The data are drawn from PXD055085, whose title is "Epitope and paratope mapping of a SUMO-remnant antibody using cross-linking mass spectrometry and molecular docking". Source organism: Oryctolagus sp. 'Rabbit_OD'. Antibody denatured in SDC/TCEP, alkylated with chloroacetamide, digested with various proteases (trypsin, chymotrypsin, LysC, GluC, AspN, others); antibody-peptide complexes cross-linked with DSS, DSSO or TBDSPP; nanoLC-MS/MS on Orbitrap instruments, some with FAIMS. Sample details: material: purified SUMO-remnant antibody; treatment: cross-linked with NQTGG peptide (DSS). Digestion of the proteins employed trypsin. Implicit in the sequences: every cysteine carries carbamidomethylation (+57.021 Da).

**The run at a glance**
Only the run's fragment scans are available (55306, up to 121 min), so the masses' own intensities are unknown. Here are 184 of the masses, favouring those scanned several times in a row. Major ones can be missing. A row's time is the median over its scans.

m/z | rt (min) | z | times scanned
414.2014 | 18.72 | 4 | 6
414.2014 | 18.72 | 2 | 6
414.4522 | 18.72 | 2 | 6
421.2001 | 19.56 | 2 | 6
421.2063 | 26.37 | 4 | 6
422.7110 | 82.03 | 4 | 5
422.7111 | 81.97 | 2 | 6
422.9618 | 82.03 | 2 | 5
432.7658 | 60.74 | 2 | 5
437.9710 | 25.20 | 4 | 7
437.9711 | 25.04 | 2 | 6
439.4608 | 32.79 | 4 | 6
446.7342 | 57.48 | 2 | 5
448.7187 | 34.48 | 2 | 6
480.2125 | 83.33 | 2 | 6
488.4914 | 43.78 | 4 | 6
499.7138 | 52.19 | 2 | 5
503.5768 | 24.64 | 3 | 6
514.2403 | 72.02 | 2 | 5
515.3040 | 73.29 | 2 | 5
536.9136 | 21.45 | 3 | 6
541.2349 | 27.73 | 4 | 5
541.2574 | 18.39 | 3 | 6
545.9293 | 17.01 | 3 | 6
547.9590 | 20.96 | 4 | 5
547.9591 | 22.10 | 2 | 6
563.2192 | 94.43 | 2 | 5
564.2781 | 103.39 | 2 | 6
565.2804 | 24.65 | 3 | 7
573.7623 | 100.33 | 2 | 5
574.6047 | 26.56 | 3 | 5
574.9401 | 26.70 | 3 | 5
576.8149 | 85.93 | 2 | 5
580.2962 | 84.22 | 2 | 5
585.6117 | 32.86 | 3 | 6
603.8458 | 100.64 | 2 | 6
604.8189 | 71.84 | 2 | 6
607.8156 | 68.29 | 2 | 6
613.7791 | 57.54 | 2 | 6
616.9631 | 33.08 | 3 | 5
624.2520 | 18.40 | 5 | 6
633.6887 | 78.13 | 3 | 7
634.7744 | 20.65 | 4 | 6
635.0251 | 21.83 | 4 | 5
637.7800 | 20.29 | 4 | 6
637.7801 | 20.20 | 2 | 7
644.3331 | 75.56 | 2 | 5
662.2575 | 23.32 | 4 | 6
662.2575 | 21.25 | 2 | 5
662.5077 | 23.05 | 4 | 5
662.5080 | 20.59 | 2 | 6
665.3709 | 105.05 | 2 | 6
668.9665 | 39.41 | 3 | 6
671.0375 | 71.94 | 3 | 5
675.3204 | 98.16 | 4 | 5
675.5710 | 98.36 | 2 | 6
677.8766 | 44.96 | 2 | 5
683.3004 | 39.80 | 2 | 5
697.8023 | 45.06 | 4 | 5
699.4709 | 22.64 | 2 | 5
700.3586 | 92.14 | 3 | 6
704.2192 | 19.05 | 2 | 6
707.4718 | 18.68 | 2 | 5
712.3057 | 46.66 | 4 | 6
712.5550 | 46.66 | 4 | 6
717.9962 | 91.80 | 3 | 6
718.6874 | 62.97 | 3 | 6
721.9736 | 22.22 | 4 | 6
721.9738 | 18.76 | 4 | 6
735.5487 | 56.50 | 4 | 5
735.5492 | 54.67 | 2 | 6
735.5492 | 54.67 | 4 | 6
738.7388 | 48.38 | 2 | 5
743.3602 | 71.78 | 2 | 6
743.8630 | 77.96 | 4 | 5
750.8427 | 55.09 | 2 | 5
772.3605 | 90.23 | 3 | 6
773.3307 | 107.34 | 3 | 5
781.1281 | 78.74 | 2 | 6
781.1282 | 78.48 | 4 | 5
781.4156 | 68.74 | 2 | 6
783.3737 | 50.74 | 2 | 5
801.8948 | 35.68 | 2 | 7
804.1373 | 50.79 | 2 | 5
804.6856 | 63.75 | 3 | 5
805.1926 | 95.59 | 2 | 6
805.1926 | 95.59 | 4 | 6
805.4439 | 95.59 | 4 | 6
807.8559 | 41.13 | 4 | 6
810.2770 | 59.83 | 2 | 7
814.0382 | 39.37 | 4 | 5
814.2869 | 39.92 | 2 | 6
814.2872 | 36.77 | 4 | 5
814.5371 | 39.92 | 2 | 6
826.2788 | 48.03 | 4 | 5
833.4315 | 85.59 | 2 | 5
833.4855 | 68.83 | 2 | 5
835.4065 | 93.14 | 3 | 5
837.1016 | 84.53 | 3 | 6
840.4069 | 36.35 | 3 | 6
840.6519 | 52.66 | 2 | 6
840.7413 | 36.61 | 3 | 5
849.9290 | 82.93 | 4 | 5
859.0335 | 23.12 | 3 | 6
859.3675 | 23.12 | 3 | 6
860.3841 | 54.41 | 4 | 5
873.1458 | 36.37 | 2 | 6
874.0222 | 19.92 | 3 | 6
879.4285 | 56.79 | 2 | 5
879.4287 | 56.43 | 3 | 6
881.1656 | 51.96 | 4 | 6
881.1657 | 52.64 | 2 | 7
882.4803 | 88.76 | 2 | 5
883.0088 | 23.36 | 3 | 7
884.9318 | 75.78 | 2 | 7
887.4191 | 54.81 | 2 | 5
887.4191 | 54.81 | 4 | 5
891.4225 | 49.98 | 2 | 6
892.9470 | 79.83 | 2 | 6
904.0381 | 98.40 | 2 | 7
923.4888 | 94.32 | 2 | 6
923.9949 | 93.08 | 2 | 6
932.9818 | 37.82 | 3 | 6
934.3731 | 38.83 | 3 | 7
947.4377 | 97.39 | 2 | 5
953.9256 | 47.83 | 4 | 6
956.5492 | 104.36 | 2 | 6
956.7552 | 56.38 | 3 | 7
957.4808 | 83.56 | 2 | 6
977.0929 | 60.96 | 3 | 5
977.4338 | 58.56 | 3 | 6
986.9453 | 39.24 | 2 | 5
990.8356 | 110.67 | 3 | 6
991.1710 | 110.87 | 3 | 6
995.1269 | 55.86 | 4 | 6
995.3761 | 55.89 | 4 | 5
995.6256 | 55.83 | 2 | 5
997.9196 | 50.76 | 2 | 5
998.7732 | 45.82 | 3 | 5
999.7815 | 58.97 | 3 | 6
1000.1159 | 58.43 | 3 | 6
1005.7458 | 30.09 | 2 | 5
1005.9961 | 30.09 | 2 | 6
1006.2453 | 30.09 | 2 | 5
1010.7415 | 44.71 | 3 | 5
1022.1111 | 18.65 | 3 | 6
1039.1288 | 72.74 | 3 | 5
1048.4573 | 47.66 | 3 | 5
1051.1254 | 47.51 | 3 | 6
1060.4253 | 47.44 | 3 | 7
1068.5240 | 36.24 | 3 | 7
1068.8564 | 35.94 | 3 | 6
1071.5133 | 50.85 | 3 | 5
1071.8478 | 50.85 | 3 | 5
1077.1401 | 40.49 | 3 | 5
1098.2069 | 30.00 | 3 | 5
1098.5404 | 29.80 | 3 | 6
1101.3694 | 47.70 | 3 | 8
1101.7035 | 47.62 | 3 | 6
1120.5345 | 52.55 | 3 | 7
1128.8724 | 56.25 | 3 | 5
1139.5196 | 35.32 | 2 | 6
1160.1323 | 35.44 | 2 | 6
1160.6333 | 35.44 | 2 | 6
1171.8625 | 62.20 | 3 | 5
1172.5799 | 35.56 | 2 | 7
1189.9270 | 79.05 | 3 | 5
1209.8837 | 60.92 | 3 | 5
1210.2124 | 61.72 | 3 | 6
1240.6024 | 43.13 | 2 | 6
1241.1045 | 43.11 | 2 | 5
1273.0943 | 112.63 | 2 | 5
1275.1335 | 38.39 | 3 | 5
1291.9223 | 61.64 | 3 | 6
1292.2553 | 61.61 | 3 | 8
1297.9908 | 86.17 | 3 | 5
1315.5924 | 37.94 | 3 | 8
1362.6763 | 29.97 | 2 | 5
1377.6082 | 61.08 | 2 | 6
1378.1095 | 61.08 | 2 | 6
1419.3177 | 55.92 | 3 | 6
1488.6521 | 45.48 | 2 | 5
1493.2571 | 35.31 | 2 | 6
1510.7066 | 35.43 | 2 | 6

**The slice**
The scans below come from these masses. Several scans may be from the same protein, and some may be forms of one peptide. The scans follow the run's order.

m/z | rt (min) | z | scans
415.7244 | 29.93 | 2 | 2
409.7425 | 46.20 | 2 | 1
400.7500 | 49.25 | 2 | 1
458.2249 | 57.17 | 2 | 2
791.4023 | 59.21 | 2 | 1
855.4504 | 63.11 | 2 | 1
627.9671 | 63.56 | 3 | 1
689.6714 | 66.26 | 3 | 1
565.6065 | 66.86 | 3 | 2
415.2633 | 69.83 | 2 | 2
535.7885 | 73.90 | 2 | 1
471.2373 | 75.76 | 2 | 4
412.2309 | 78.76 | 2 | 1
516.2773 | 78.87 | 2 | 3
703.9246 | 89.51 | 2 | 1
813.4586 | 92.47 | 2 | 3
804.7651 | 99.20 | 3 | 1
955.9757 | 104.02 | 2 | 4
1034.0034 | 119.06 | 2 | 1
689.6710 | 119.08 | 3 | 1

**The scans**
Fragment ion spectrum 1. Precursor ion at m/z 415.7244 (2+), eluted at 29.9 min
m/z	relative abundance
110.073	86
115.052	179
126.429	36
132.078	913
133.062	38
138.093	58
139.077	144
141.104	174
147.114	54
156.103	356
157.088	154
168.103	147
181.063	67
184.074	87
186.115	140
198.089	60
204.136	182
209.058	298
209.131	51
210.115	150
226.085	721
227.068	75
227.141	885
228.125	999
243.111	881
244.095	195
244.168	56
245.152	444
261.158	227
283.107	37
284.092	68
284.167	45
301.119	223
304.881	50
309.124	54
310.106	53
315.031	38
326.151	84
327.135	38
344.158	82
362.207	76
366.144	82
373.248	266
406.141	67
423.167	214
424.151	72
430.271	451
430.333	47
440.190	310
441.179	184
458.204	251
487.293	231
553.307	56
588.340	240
Peak assignments: none made
Assignment: not identified

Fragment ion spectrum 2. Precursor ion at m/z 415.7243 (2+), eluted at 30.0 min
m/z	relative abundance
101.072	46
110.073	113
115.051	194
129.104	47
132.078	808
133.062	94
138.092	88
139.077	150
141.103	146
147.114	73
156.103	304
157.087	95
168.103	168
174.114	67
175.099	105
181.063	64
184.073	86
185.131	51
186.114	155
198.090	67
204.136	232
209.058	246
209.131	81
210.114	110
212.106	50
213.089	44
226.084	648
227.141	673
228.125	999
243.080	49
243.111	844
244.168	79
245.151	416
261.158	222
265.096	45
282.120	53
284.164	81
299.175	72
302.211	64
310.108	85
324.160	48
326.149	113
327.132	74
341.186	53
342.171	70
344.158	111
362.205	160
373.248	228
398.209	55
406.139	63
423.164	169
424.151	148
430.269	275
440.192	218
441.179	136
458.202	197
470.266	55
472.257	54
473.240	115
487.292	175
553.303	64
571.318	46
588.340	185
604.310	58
Peak assignments: none made
Assignment: not identified

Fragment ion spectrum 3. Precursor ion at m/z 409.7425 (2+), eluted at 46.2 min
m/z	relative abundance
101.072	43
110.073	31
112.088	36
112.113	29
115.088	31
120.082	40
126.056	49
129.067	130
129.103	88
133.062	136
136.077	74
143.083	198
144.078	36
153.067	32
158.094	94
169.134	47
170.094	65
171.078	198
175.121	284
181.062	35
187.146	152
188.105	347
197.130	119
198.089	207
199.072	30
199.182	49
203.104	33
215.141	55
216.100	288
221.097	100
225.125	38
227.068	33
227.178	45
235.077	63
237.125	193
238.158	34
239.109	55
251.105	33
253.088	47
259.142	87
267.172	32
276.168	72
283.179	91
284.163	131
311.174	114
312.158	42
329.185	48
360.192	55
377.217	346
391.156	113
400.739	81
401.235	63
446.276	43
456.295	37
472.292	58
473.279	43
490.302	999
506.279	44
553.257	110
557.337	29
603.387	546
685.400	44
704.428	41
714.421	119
Peak assignments:
490.30	y4+
603.39	y5+ +L
216.10	b2+ +QS
329.19	b3+ +L
129.10	y1-H2O+
472.29	y4-H2O+
473.28	y4-NH3+
198.09	b2-H2O+
199.07	b2-NH3+
311.17	b3-H2O+
312.16	b3-NH3+
101.07	a1+
188.11	a2+
400.74	prec-H2O++
Assignment: QSLNKTK
P(correct): 60%
Alternatives: other (40%)

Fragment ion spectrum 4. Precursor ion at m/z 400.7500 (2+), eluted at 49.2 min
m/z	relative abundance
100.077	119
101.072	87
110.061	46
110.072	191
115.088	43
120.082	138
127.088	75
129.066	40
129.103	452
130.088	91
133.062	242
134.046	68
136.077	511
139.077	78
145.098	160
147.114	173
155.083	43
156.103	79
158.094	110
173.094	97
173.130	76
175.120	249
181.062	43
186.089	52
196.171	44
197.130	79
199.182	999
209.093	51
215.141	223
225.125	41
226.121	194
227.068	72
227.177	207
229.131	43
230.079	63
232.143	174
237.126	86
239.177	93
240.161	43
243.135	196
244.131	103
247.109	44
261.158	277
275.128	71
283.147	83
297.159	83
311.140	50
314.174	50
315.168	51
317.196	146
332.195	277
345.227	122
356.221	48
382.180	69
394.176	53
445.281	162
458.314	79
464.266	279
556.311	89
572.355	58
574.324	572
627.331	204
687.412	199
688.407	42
Peak assignments:
147.11	y1+ +K
332.20	y3+ +QG
445.28	y4+ +I
574.32	y5+ +E
687.41	y6+ +I
227.18	b2+ +LI
356.22	b3+ +E
129.10	y1-H2O+
130.09	y1-NH3+
315.17	y3-NH3+
556.31	y5-H2O+
199.18	a2+
101.07	imm(Q)
Assignment: LIEIQGK
P(correct): 30%
Alternatives: LLEIQGK (30%); LLELQGK (30%)
Protein: Prealbumin-like fold domain-containing protein (G1TP59, Oryctolagus cuniculus)

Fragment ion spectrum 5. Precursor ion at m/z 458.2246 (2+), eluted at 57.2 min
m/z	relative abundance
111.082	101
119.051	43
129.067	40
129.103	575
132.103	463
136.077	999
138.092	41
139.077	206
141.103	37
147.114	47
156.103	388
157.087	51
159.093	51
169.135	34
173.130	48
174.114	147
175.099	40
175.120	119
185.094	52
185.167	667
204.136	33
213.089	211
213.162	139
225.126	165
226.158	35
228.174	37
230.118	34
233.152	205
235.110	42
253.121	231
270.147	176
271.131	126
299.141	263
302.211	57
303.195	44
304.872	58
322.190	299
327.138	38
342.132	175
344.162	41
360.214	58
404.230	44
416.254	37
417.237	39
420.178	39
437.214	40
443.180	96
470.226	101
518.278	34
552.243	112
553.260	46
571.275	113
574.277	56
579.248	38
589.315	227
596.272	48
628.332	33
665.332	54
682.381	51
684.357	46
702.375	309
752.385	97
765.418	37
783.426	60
Peak assignments:
147.11	y1+ +K
404.23	y3+ +WA
518.28	y4+ +N
589.32	y5+ +A
752.39	y6+ +Y
327.14	b2+ +YY
129.10	y1-H2O+
299.14	a2+
136.08	imm(Y)
159.09	imm(W)
Assignment: YYANWAK
P(correct): 75%
Alternatives: other (25%)
Protein: IgG heavy chain VDJ region (A0A0C6G052, Oryctolagus cuniculus), if the peptide is right

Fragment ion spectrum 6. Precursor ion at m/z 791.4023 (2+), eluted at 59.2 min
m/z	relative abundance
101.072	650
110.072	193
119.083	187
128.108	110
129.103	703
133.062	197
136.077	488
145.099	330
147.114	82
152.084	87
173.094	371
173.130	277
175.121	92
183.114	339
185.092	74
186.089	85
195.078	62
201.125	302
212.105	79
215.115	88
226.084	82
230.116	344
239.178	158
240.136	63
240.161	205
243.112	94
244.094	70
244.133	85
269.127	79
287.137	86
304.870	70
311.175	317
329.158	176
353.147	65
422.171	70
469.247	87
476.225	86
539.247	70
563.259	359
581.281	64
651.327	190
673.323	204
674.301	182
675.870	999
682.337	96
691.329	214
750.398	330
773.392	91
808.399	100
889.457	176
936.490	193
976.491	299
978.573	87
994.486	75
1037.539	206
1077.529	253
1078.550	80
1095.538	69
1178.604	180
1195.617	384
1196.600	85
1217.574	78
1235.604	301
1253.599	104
Peak assignments:
175.12	y1+ +R
651.33	y5+
750.40	y6+ +V
936.49	y8+ +SV
1037.54	y9+ +T
1253.60	y11+ +DT
691.33	y12++ +Q
201.13	b2+ +VT
1235.60	y11-H2O+
682.34	y12-H2O++
183.11	b2-H2O+
311.18	b3-H2O+
173.13	a2+
101.07	imm(Q)
Assignment: VTQDTTSVVQSFNR
P(correct): 99%
Protein: a variant or close relative of Ig kappa-b4 chain C region (P01840, Oryctolagus cuniculus)

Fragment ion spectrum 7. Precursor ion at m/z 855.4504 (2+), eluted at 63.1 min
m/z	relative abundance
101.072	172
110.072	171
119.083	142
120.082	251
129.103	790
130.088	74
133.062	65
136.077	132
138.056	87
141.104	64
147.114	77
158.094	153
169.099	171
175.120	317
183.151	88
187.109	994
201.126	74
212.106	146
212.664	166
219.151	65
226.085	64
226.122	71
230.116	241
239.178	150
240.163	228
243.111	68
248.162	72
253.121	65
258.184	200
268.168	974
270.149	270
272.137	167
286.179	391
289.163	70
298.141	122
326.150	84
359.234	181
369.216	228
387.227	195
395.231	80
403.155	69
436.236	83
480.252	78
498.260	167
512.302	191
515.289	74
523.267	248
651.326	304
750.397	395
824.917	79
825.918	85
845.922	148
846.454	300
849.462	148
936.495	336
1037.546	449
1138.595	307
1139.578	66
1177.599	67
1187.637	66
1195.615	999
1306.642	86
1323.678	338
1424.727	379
Compared with scan 6, this peptide measures about 128.10 Da heavier. Shared peaks include scan 6's y1+, y5+, y6+, y8+ and y9+.
Peak assignments:
175.12	y1+ +R
289.16	y2+ +N
436.24	y3+ +F
523.27	y4+ +S
651.33	y5+ +Q
750.40	y6+ +V
849.46	y7+ +V
936.50	y8+ +S
1037.55	y9+ +T
1138.60	y10+ +T
1187.64	b11+
158.09	y1-NH3+
272.14	y2-NH3+
846.45	prec-H2O++
268.17	internal-SVV-H2O
286.18	internal-SVV
387.23	internal-TSVV
101.07	imm(Q)
120.08	imm(F)
Assignment: KVTQDTTSVVQSFNR
P(correct): 99%
Protein: a variant or close relative of Ig kappa-b4 chain C region (P01840, Oryctolagus cuniculus)

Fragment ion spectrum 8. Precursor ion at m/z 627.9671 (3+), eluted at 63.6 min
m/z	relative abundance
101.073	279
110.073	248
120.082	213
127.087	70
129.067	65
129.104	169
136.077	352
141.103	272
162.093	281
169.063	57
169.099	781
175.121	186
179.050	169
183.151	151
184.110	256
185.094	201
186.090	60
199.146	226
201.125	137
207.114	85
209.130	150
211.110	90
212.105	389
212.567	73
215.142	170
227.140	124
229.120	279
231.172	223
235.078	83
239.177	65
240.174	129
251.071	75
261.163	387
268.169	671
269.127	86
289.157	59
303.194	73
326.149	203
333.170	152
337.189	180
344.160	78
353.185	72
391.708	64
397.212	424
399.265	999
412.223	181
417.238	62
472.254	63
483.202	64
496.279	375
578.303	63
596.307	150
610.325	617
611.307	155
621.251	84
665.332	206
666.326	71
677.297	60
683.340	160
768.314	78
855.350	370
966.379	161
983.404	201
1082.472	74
Peak assignments:
179.05	y1+ +C
621.25	y5+
768.31	y6+ +F
855.35	y7+ +S
983.40	y8+ +Q
1082.47	y9+ +V
227.14	b2+ +(+26.02)-VT
412.22	b4+ +QG
966.38	y8-NH3+
483.20	y8-H2O++
209.13	b2-H2O+
337.19	b3-H2O+
596.31	b6-H2O+
683.34	b7-H2O+
199.15	a2+
101.07	imm(Q)
120.08	imm(F)
Assignment: (+26.02)-VTQGTTSVVQSFNRGDC
P(correct): 90%
Protein: Ig kappa-b4 chain C region (P01840, Oryctolagus cuniculus)

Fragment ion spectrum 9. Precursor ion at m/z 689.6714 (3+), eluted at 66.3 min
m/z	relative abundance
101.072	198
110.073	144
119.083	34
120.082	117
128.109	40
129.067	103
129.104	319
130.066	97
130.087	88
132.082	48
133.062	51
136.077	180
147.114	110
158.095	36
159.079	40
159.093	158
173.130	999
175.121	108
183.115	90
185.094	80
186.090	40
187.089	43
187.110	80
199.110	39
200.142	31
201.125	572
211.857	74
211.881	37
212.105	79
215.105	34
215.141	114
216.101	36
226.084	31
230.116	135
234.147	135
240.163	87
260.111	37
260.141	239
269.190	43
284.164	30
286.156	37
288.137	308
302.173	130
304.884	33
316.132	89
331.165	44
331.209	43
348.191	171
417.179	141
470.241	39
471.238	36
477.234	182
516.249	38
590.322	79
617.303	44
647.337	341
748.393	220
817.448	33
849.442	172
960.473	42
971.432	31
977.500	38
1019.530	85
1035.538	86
Peak assignments:
147.11	y1+ +K
234.15	y2+ +S
348.19	y3+ +N
477.23	y4+ +E
590.32	y5+ +I
647.34	y6+ +G
748.39	y7+ +T
849.44	y8+ +T
977.50	y9+ +Q
201.13	b2+ +TV
302.17	b3+ +T
617.30	b5+ +WE
129.10	y1-H2O+
130.09	y1-NH3+
331.17	y3-NH3+
230.12	y4-H2O++
960.47	y9-NH3+
183.12	b2-H2O+
284.16	b3-H2O+
470.24	b4-H2O+
173.13	a2+
159.08	internal-GT
187.11	internal-VD-CO
215.11	internal-VD
260.14	internal-TW-CO
288.14	internal-TW
316.13	internal-WE
417.18	internal-TWE
516.25	internal-VTWE
101.07	imm(Q)
159.09	imm(W)
Assignment: TVTWEVDGTTQTTGIENSK
P(correct): 99%
Protein: Ig kappa-b4 chain C region (P01840, Oryctolagus cuniculus)

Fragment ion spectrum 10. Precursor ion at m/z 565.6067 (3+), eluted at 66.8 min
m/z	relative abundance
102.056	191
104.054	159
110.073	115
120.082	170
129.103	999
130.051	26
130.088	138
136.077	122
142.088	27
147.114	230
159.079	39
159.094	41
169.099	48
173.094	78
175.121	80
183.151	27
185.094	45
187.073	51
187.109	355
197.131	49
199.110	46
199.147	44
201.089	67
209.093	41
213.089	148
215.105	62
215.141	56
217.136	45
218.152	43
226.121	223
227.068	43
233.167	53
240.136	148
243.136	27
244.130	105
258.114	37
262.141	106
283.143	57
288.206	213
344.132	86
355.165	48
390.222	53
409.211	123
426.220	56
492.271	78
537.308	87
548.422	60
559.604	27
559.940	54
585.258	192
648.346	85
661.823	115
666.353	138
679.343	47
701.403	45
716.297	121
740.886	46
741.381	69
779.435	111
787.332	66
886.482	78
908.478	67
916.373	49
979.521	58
Peak assignments:
147.11	y1+ +K
262.14	y2+ +D
409.21	y3+ +F
537.31	y4+ +K
666.35	y5+ +E
779.44	y6+ +I
390.22	y6++
908.48	y7+ +E
979.52	y8+ +A
716.30	b6+
787.33	b7+ +A
916.37	b8+ +E
129.10	y1-H2O+
130.09	y1-NH3+
244.13	y2-H2O+
648.35	y5-H2O+
201.09	a2+
559.60	prec-H2O+++
102.06	imm(E)
104.05	imm(M)
120.08	imm(F)
Assignment: (+42.01)-ADKPDM(+15.99)AEIEKFDK
P(correct): 85%
Alternatives: (+42.01)-ADKP(+15.99)DMAEIEKFDK (15%)
Protein: Thymosin beta-4 (TMSB4, P34032, Oryctolagus cuniculus)

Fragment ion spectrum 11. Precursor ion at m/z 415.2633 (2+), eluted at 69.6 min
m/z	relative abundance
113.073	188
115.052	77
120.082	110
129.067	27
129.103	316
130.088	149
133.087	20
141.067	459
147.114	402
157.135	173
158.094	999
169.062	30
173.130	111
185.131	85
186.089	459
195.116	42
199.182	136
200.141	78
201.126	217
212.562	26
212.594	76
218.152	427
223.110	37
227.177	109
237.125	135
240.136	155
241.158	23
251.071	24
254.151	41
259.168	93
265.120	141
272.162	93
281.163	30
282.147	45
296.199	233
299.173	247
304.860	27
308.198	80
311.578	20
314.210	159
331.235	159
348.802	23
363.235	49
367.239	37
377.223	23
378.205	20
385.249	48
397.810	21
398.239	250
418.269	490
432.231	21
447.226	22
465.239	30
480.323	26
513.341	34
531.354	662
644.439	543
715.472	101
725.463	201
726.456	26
Peak assignments:
147.11	y1+ +K
331.24	y3+ +AL
531.35	y5+ +SI
644.44	y6+ +I
715.47	y7+ +A
186.09	b2+ +NA
299.17	b3+ +I
129.10	y1-H2O+
130.09	y1-NH3+
314.21	y3-NH3+
513.34	y5-H2O+
169.06	b2-NH3+
281.16	b3-H2O+
282.15	b3-NH3+
158.09	a2+
157.14	internal-AI-CO
173.13	internal-IS-CO
185.13	internal-AI
201.13	internal-IS
254.15	internal-AIS-H2O
272.16	internal-AIS
385.25	internal-AISI
Assignment: NAISIALK
P(correct): 85%
Alternatives: NAISILAK (10%)
Protein: Zinc finger protein 280C (ZNF280C, A0A5F9D4J0, Oryctolagus cuniculus)

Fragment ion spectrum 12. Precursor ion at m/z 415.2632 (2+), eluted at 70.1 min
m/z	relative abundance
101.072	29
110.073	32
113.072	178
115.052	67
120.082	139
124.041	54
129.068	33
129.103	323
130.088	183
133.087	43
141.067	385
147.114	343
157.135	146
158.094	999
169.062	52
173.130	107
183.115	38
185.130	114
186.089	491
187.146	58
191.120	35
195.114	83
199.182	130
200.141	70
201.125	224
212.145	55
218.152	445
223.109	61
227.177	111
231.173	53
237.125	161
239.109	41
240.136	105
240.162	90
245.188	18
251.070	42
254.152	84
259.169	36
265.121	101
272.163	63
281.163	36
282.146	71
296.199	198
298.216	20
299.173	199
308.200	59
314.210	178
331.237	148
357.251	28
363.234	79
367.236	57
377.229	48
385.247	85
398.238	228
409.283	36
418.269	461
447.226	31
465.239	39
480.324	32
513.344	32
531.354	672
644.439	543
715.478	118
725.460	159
The same precursor as scan 11. Shared peaks include scan 11's b2+, b3+, y1+, y3+, y5+, y6+ and y7+.
Peak assignments:
147.11	y1+ +K
331.24	y3+ +AL
531.35	y5+ +SI
644.44	y6+ +I
715.48	y7+ +A
186.09	b2+ +NA
299.17	b3+ +I
129.10	y1-H2O+
130.09	y1-NH3+
314.21	y3-NH3+
513.34	y5-H2O+
169.06	b2-NH3+
281.16	b3-H2O+
282.15	b3-NH3+
158.09	a2+
157.14	internal-AI-CO
173.13	internal-IS-CO
183.12	internal-IS-H2O
185.13	internal-AI
201.13	internal-IS
254.15	internal-AIS-H2O
272.16	internal-AIS
298.22	internal-IAL
385.25	internal-AISI
Assignment: NAISIALK
P(correct): 75%
Alternatives: NAISILAK (20%)
Protein: Zinc finger protein 280C (ZNF280C, A0A5F9D4J0, Oryctolagus cuniculus), if the peptide is right

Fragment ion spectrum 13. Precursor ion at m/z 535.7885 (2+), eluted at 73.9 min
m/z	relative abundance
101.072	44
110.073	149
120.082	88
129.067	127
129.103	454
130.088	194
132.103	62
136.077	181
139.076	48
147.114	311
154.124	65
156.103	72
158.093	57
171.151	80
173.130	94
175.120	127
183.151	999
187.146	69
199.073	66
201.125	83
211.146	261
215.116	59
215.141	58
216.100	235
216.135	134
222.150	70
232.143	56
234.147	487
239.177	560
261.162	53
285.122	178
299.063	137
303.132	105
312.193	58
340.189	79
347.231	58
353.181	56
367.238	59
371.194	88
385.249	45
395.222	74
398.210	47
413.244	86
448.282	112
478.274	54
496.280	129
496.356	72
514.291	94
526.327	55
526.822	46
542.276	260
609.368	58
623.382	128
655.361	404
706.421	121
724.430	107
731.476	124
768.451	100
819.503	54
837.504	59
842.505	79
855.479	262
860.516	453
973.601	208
Peak assignments:
175.12	y1+ +R
232.14	y2+ +G
542.28	y4+ +FY
655.36	y5+ +L
768.45	y6+ +I
855.48	y7+ +S
216.10	b2+ +SQ
303.13	b3+ +S
158.09	y1-NH3+
215.12	y2-NH3+
199.07	b2-NH3+
285.12	b3-H2O+
398.21	b4-H2O+
101.07	imm(Q)
120.08	imm(F)
136.08	imm(Y)
Assignment: SQSILFYGR
P(correct): 99%
Protein: Serpin B12 (SERPINB12, G1U7R0, Oryctolagus cuniculus)

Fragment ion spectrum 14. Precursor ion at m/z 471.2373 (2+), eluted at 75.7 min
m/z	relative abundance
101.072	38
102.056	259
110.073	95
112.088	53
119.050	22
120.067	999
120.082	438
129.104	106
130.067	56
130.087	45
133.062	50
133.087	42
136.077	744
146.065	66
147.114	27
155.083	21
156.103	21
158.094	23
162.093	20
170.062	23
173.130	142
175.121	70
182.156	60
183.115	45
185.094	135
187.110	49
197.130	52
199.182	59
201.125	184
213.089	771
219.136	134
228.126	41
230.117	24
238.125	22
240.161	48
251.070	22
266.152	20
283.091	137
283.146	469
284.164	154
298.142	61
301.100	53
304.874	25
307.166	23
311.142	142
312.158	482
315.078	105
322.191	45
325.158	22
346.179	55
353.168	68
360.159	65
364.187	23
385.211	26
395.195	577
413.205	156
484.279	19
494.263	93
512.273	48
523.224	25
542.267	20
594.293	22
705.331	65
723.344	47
Peak assignments:
120.07	y1+ +T
219.14	y2+ +V
311.14	b2+ +YF
523.22	b4+ +PD
723.34	b6+ +VT
102.06	y1-H2O+
201.13	y2-H2O+
705.33	b6-H2O+
283.15	a2+
185.09	internal-PD-CO
213.09	internal-PD
312.16	internal-PDV
360.16	internal-FPD
413.21	internal-PDVT
512.27	internal-PDVTV
120.08	imm(F)
136.08	imm(Y)
Assignment: YFPDVTVT
P(correct): 95%
Protein: Ig kappa-b4 chain C region (P01840, Oryctolagus cuniculus)

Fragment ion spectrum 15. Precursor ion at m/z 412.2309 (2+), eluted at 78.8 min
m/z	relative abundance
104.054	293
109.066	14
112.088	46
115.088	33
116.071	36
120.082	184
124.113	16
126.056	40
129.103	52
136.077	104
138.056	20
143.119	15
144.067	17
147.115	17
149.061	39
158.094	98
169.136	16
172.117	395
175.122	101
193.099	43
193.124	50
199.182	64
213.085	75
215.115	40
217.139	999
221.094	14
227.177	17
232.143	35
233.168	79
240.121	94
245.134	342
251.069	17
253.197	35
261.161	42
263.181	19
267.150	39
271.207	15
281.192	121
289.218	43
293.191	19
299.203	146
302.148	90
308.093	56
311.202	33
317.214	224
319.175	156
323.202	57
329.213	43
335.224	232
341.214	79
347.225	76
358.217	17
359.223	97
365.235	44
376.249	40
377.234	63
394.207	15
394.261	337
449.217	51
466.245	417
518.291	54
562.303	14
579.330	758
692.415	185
Peak assignments:
175.12	y1+ +R
579.33	y5+
692.42	y6+ +L
245.13	b2+ +ML
302.15	b3+ +G
449.22	b4+ +F
562.30	b5+ +L
158.09	y1-NH3+
358.22	y3-NH3+
217.14	a2+
233.17	internal-FL-CO
261.16	internal-FL
104.05	imm(M)
112.09	imm(R-NH3)
120.08	imm(F)
Assignment: MLGFLSR
P(correct): 45%
Alternatives: MLGFISR (45%)
Protein: Cytochrome P450 4B1 (CYP4B1, P15128, Oryctolagus cuniculus)

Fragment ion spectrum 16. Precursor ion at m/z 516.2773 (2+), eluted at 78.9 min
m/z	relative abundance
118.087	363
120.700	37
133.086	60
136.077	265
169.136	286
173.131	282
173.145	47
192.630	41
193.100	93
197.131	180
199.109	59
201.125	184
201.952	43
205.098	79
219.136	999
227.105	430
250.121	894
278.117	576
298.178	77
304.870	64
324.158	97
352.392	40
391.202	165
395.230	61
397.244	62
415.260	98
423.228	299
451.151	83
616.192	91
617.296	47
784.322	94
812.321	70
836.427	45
Peak assignments:
617.30	y5+
201.13	b2+ +VT
415.26	b4+ +IT
397.24	b4-H2O+
173.13	a2+
136.08	imm(Y)
Assignment: VTITYSKGY
P(correct): 35%
Alternatives: other (65%)
Protein: Cation-independent mannose-6-phosphate receptor (IGF2R, A0A5F9CYC9, Oryctolagus cuniculus), if the peptide is right

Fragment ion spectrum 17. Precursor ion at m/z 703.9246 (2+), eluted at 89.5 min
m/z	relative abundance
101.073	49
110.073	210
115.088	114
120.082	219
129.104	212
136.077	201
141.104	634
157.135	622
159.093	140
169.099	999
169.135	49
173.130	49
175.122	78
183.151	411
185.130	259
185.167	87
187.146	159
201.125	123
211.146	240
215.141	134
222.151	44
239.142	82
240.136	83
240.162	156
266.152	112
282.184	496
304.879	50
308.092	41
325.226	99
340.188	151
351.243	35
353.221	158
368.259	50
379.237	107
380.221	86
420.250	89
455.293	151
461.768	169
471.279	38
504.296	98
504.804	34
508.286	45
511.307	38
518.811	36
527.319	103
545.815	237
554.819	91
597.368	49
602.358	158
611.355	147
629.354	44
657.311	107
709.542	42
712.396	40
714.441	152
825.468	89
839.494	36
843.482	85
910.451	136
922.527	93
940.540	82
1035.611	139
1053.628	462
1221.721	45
Peak assignments: none made
Assignment: none found

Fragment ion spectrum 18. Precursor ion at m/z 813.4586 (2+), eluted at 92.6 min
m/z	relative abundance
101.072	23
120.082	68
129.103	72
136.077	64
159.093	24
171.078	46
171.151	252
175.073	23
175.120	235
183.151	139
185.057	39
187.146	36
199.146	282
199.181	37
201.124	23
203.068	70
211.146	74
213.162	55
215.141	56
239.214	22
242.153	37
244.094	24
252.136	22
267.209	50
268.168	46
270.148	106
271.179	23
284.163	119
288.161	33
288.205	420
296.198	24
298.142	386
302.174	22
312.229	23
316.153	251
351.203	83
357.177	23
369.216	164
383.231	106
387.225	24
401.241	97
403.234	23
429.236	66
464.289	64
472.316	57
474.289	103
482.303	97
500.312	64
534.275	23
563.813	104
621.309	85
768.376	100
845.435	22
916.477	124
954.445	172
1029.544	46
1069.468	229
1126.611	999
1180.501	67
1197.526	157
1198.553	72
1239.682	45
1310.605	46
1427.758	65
Peak assignments:
175.12	y1+ +R
288.21	y2+ +L
474.29	y3+ +W
845.44	y6+ +QQD
916.48	y7+ +A
1029.54	y8+ +I
1126.61	y9+ +P
563.81	y9++
1239.68	y10+ +L
1427.76	y12+ +ST
199.15	b2+ +VV
387.23	b4+ +ST
500.31	b5+ +L
271.18	y2-NH3+
268.17	b3-H2O+
369.22	b4-H2O+
482.30	b5-H2O+
171.15	a2+
472.32	a5+
183.15	internal-LP-CO
187.15	internal-TL-CO
211.15	internal-LP
215.14	internal-TL
244.09	internal-QD
284.16	internal-STL-H2O
302.17	internal-STL
401.24	internal-VSTL
101.07	imm(Q)
159.09	imm(W)
Assignment: VVSTLPIAQQDWLR
P(correct): 75%
Alternatives: other (25%)

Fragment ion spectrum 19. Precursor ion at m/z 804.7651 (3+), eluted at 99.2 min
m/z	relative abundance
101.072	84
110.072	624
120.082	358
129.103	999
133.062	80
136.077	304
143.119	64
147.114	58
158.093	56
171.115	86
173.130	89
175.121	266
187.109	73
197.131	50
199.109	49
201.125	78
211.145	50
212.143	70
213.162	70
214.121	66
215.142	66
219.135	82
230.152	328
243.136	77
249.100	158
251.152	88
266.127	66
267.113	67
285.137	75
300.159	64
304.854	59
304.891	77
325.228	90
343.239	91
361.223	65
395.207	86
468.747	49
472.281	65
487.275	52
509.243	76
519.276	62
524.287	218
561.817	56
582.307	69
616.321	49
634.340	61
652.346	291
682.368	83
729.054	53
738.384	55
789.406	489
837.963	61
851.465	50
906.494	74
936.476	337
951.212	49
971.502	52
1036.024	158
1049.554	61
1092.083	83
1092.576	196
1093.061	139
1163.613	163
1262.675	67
Peak assignments:
175.12	y1+ +R
361.22	y3+ +SV
524.29	y4+ +Y
652.35	y5+ +Q
789.41	y6+ +H
395.21	y6++
936.48	y7+ +F
468.75	y7++
1049.55	y8+ +I
1163.61	y9+ +N
582.31	y9++
1092.08	y18++
230.15	b2+ +TK
343.24	b3+ +L
472.28	b4+ +E
682.37	b12++
158.09	y1-NH3+
634.34	y5-H2O+
212.14	b2-H2O+
325.23	b3-H2O+
143.12	internal-GI-CO
171.12	internal-GI
187.11	internal-SV
215.14	internal-LE-CO
243.14	internal-LE
251.15	internal-HL
266.13	internal-HQ
285.14	internal-FH
300.16	internal-LEG
101.07	imm(Q)
110.07	imm(H)
120.08	imm(F)
136.08	imm(Y)
1092.58	y18++ isotope
Assignment: TKLEDHLEGIINIFHQYSVR
P(correct): 99%
Protein: Protein S100-A12 (S100A12, O77791, Oryctolagus cuniculus)

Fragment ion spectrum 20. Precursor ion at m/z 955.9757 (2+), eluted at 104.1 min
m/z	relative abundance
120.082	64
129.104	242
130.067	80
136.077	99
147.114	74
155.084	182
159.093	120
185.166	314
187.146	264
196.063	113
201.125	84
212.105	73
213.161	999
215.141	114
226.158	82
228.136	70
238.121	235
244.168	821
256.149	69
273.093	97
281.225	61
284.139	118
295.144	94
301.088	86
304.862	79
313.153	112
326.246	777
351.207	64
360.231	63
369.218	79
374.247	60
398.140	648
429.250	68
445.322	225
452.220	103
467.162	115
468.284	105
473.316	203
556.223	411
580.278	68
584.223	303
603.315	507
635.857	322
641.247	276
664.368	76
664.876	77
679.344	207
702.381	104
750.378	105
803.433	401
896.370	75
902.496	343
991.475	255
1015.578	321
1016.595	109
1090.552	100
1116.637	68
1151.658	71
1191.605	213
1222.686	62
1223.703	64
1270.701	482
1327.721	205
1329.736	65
Peak assignments:
147.11	y1+ +K
244.17	y2+ +P
429.25	y4+ +GQ
603.32	y6+ +SS
702.38	y7+ +V
803.43	y8+ +T
902.50	y9+ +V
1015.58	y10+ +L
1116.64	y11+ +T
1270.70	y13+ +PG
635.86	y13++
1327.72	y14+ +G
664.37	y14++
398.14	b3+ +M(+15.99)D(+21.98)L
584.22	b4+ +W
641.25	b5+ +G
896.37	b8+ +PGT
129.10	y1-H2O+
226.16	y2-H2O+
556.22	a4+
155.08	internal-GP
185.17	internal-LV-CO
187.15	internal-TL-CO
201.13	internal-VT
212.11	internal-GPG
213.16	internal-LV
215.14	internal-TL
313.15	internal-GPGT
369.22	internal-PGTL
468.28	internal-PGTLV
159.09	imm(W)
664.88	y14++ isotope
Assignment: M(+15.99)DLWGPGTLVTVSSGQPK + a sodium ion in place of a proton (+21.982 Da) (site open)
P(correct): 90%
Protein: Immunoglobulin heavy constant mu (IGHM, G1THZ6, Oryctolagus cuniculus)

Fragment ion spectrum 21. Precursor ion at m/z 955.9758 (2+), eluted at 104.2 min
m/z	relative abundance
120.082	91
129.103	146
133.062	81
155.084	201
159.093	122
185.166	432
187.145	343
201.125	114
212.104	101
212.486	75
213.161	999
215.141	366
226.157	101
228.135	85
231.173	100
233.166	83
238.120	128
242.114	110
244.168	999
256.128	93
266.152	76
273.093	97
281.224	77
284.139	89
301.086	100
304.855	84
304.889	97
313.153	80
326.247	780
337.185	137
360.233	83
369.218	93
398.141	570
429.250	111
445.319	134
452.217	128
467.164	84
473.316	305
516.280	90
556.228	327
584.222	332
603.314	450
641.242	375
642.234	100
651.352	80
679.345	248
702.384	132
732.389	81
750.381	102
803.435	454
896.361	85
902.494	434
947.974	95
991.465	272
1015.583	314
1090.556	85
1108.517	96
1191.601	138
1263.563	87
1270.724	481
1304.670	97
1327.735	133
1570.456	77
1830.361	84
The same precursor as scan 20 and at about the same time. Recurring here: that scan's y4+, y6+, y7+, y8+, y9+, y10+, y13+ and y14+.
Peak assignments:
244.17	y2+ +PK
429.25	y4+ +GQ
516.28	y5+ +S
603.31	y6+ +S
702.38	y7+ +V
803.44	y8+ +T
902.49	y9+ +V
1015.58	y10+ +L
1270.72	y13+ +PGT
1327.74	y14+ +G
398.14	b3+ +M(+15.99)D(+21.98)L
584.22	b4+ +W
641.24	b5+ +G
896.36	b8+ +PGT
1108.52	b10+ +LV
129.10	y1-H2O+
226.16	y2-H2O+
556.23	a4+
212.10	internal-GPG
313.15	internal-GPGT
369.22	internal-PGTL
159.09	imm(W)
Assignment: M(+15.99)DLWGPGTLVTVSSGQPK and a sodium ion in place of a proton (+21.982 Da), position not fixed by the fragments
P(correct): 90%
Protein: Immunoglobulin heavy constant mu (IGHM, G1THZ6, Oryctolagus cuniculus)

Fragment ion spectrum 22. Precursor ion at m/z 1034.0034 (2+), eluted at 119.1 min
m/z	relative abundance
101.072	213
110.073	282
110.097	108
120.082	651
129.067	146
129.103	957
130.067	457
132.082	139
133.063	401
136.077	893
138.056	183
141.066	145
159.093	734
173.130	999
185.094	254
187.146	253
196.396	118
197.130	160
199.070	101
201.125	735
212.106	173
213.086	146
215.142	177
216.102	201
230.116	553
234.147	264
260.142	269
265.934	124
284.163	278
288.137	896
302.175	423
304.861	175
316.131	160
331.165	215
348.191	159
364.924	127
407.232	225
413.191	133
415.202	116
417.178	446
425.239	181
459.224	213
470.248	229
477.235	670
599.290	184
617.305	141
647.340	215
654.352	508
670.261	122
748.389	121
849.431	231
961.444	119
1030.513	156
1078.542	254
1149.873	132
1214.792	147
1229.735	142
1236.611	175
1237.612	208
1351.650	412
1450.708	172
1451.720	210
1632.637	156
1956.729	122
Same neutral mass as scan 9, at another charge, but 53 min later. The peaks in common include scan 9's b3+, b5+, y2+, y3+, y4+, y6+, y7+ and y8+.
Peak assignments:
234.15	y2+ +SK
348.19	y3+ +N
477.24	y4+ +E
647.34	y6+ +GI
748.39	y7+ +T
849.43	y8+ +T
1078.54	y10+ +TQ
1236.61	y12+ +GT
1351.65	y13+ +D
1450.71	y14+ +V
201.13	b2+ +TV
302.18	b3+ +T
617.31	b5+ +WE
129.10	y1-H2O+
331.17	y3-NH3+
459.22	y4-H2O+
284.16	b3-H2O+
470.25	b4-H2O+
599.29	b5-H2O+
173.13	a2+
415.20	internal-WEV
417.18	internal-TWE
101.07	imm(Q)
159.09	imm(W)
1237.61	y12+ isotope
1451.72	y14+ isotope
Assignment: TVTWEVDGTTQTTGIENSK
P(correct): 99%
Protein: Ig kappa-b4 chain C region (P01840, Oryctolagus cuniculus)

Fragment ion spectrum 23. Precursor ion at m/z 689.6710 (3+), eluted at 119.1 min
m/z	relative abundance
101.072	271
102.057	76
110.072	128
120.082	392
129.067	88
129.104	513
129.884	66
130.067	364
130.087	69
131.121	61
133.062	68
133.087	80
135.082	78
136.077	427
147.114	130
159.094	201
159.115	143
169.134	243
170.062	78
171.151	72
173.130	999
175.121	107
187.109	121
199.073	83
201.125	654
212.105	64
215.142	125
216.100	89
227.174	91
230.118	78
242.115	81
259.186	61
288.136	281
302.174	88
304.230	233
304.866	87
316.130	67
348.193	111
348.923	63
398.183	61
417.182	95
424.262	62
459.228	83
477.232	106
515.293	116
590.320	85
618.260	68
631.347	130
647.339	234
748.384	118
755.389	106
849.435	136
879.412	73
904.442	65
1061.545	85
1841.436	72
Same neutral mass as scan 22, at another charge and at about the same time. Shared peaks include that scan's b2+, b3+, y3+, y4+, y6+, y7+ and y8+.
Peak assignments:
147.11	y1+ +K
348.19	y3+ +NS
477.23	y4+ +E
590.32	y5+ +I
647.34	y6+ +G
748.38	y7+ +T
849.44	y8+ +T
201.13	b2+ +TV
302.17	b3+ +T
129.10	y1-H2O+
130.09	y1-NH3+
459.23	y4-H2O+
230.12	y4-H2O++
173.13	a2+
417.18	internal-TWE
101.07	imm(Q)
102.06	imm(E)
159.09	imm(W)
Assignment: TVTWEVDGTTQTTGIENSK
P(correct): 99%
Protein: Ig kappa-b4 chain C region (P01840, Oryctolagus cuniculus)

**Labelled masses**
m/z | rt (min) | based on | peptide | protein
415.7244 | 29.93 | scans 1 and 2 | unknown | -
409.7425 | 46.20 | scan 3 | QSLNKTK (uncertain) | -
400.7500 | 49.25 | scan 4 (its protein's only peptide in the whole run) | LIEIQGK (I or L uncertain) | Prealbumin-like fold domain-containing protein (G1TP59) (rests on one peptide)
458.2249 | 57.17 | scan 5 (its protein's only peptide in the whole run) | YYANWAK (uncertain) | IgG heavy chain VDJ region (A0A0C6G052), if the peptide is right (rests on one peptide)
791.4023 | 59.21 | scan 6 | VTQDTTSVVQSFNR | a variant or close relative of Ig kappa-b4 chain C region (P01840)
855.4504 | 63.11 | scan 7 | KVTQDTTSVVQSFNR | a variant or close relative of Ig kappa-b4 chain C region (P01840)
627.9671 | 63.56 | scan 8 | (+26.02)-VTQGTTSVVQSFNRGDC | Ig kappa-b4 chain C region (P01840)
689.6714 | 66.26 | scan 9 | TVTWEVDGTTQTTGIENSK | Ig kappa-b4 chain C region (P01840)
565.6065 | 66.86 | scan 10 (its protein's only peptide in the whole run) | (+42.01)-ADKPDM(+15.99)AEIEKFDK (site uncertain) | TMSB4 (rests on one peptide)
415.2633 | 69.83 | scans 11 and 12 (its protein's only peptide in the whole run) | NAISIALK | ZNF280C (rests on one peptide)
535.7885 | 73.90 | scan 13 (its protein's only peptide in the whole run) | SQSILFYGR | SERPINB12 (rests on one peptide)
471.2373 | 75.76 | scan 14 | YFPDVTVT | Ig kappa-b4 chain C region (P01840)
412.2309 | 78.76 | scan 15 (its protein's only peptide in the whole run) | MLGFLSR (I or L uncertain) | CYP4B1 (rests on one peptide)
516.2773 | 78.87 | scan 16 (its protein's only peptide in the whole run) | VTITYSKGY (only a guess) | IGF2R, if the peptide is right (rests on one peptide)
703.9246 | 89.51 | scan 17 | unknown | -
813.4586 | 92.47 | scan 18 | VVSTLPIAQQDWLR (uncertain) | -
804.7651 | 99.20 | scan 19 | TKLEDHLEGIINIFHQYSVR | S100A12
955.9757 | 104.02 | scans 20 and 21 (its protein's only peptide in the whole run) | M(+15.99)DLWGPGTLVTVSSGQPK, carrying a sodium ion in place of a proton (+21.982 Da) at an undetermined site | IGHM (rests on one peptide)
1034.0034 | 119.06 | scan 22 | TVTWEVDGTTQTTGIENSK | Ig kappa-b4 chain C region (P01840)
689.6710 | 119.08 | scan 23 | TVTWEVDGTTQTTGIENSK | Ig kappa-b4 chain C region (P01840)

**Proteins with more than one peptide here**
- Scans 6, 7, 8, 9, 14, 22 and 23: 5 peptides of Ig kappa-b4 chain C region (P01840, Oryctolagus cuniculus) or of its close relatives.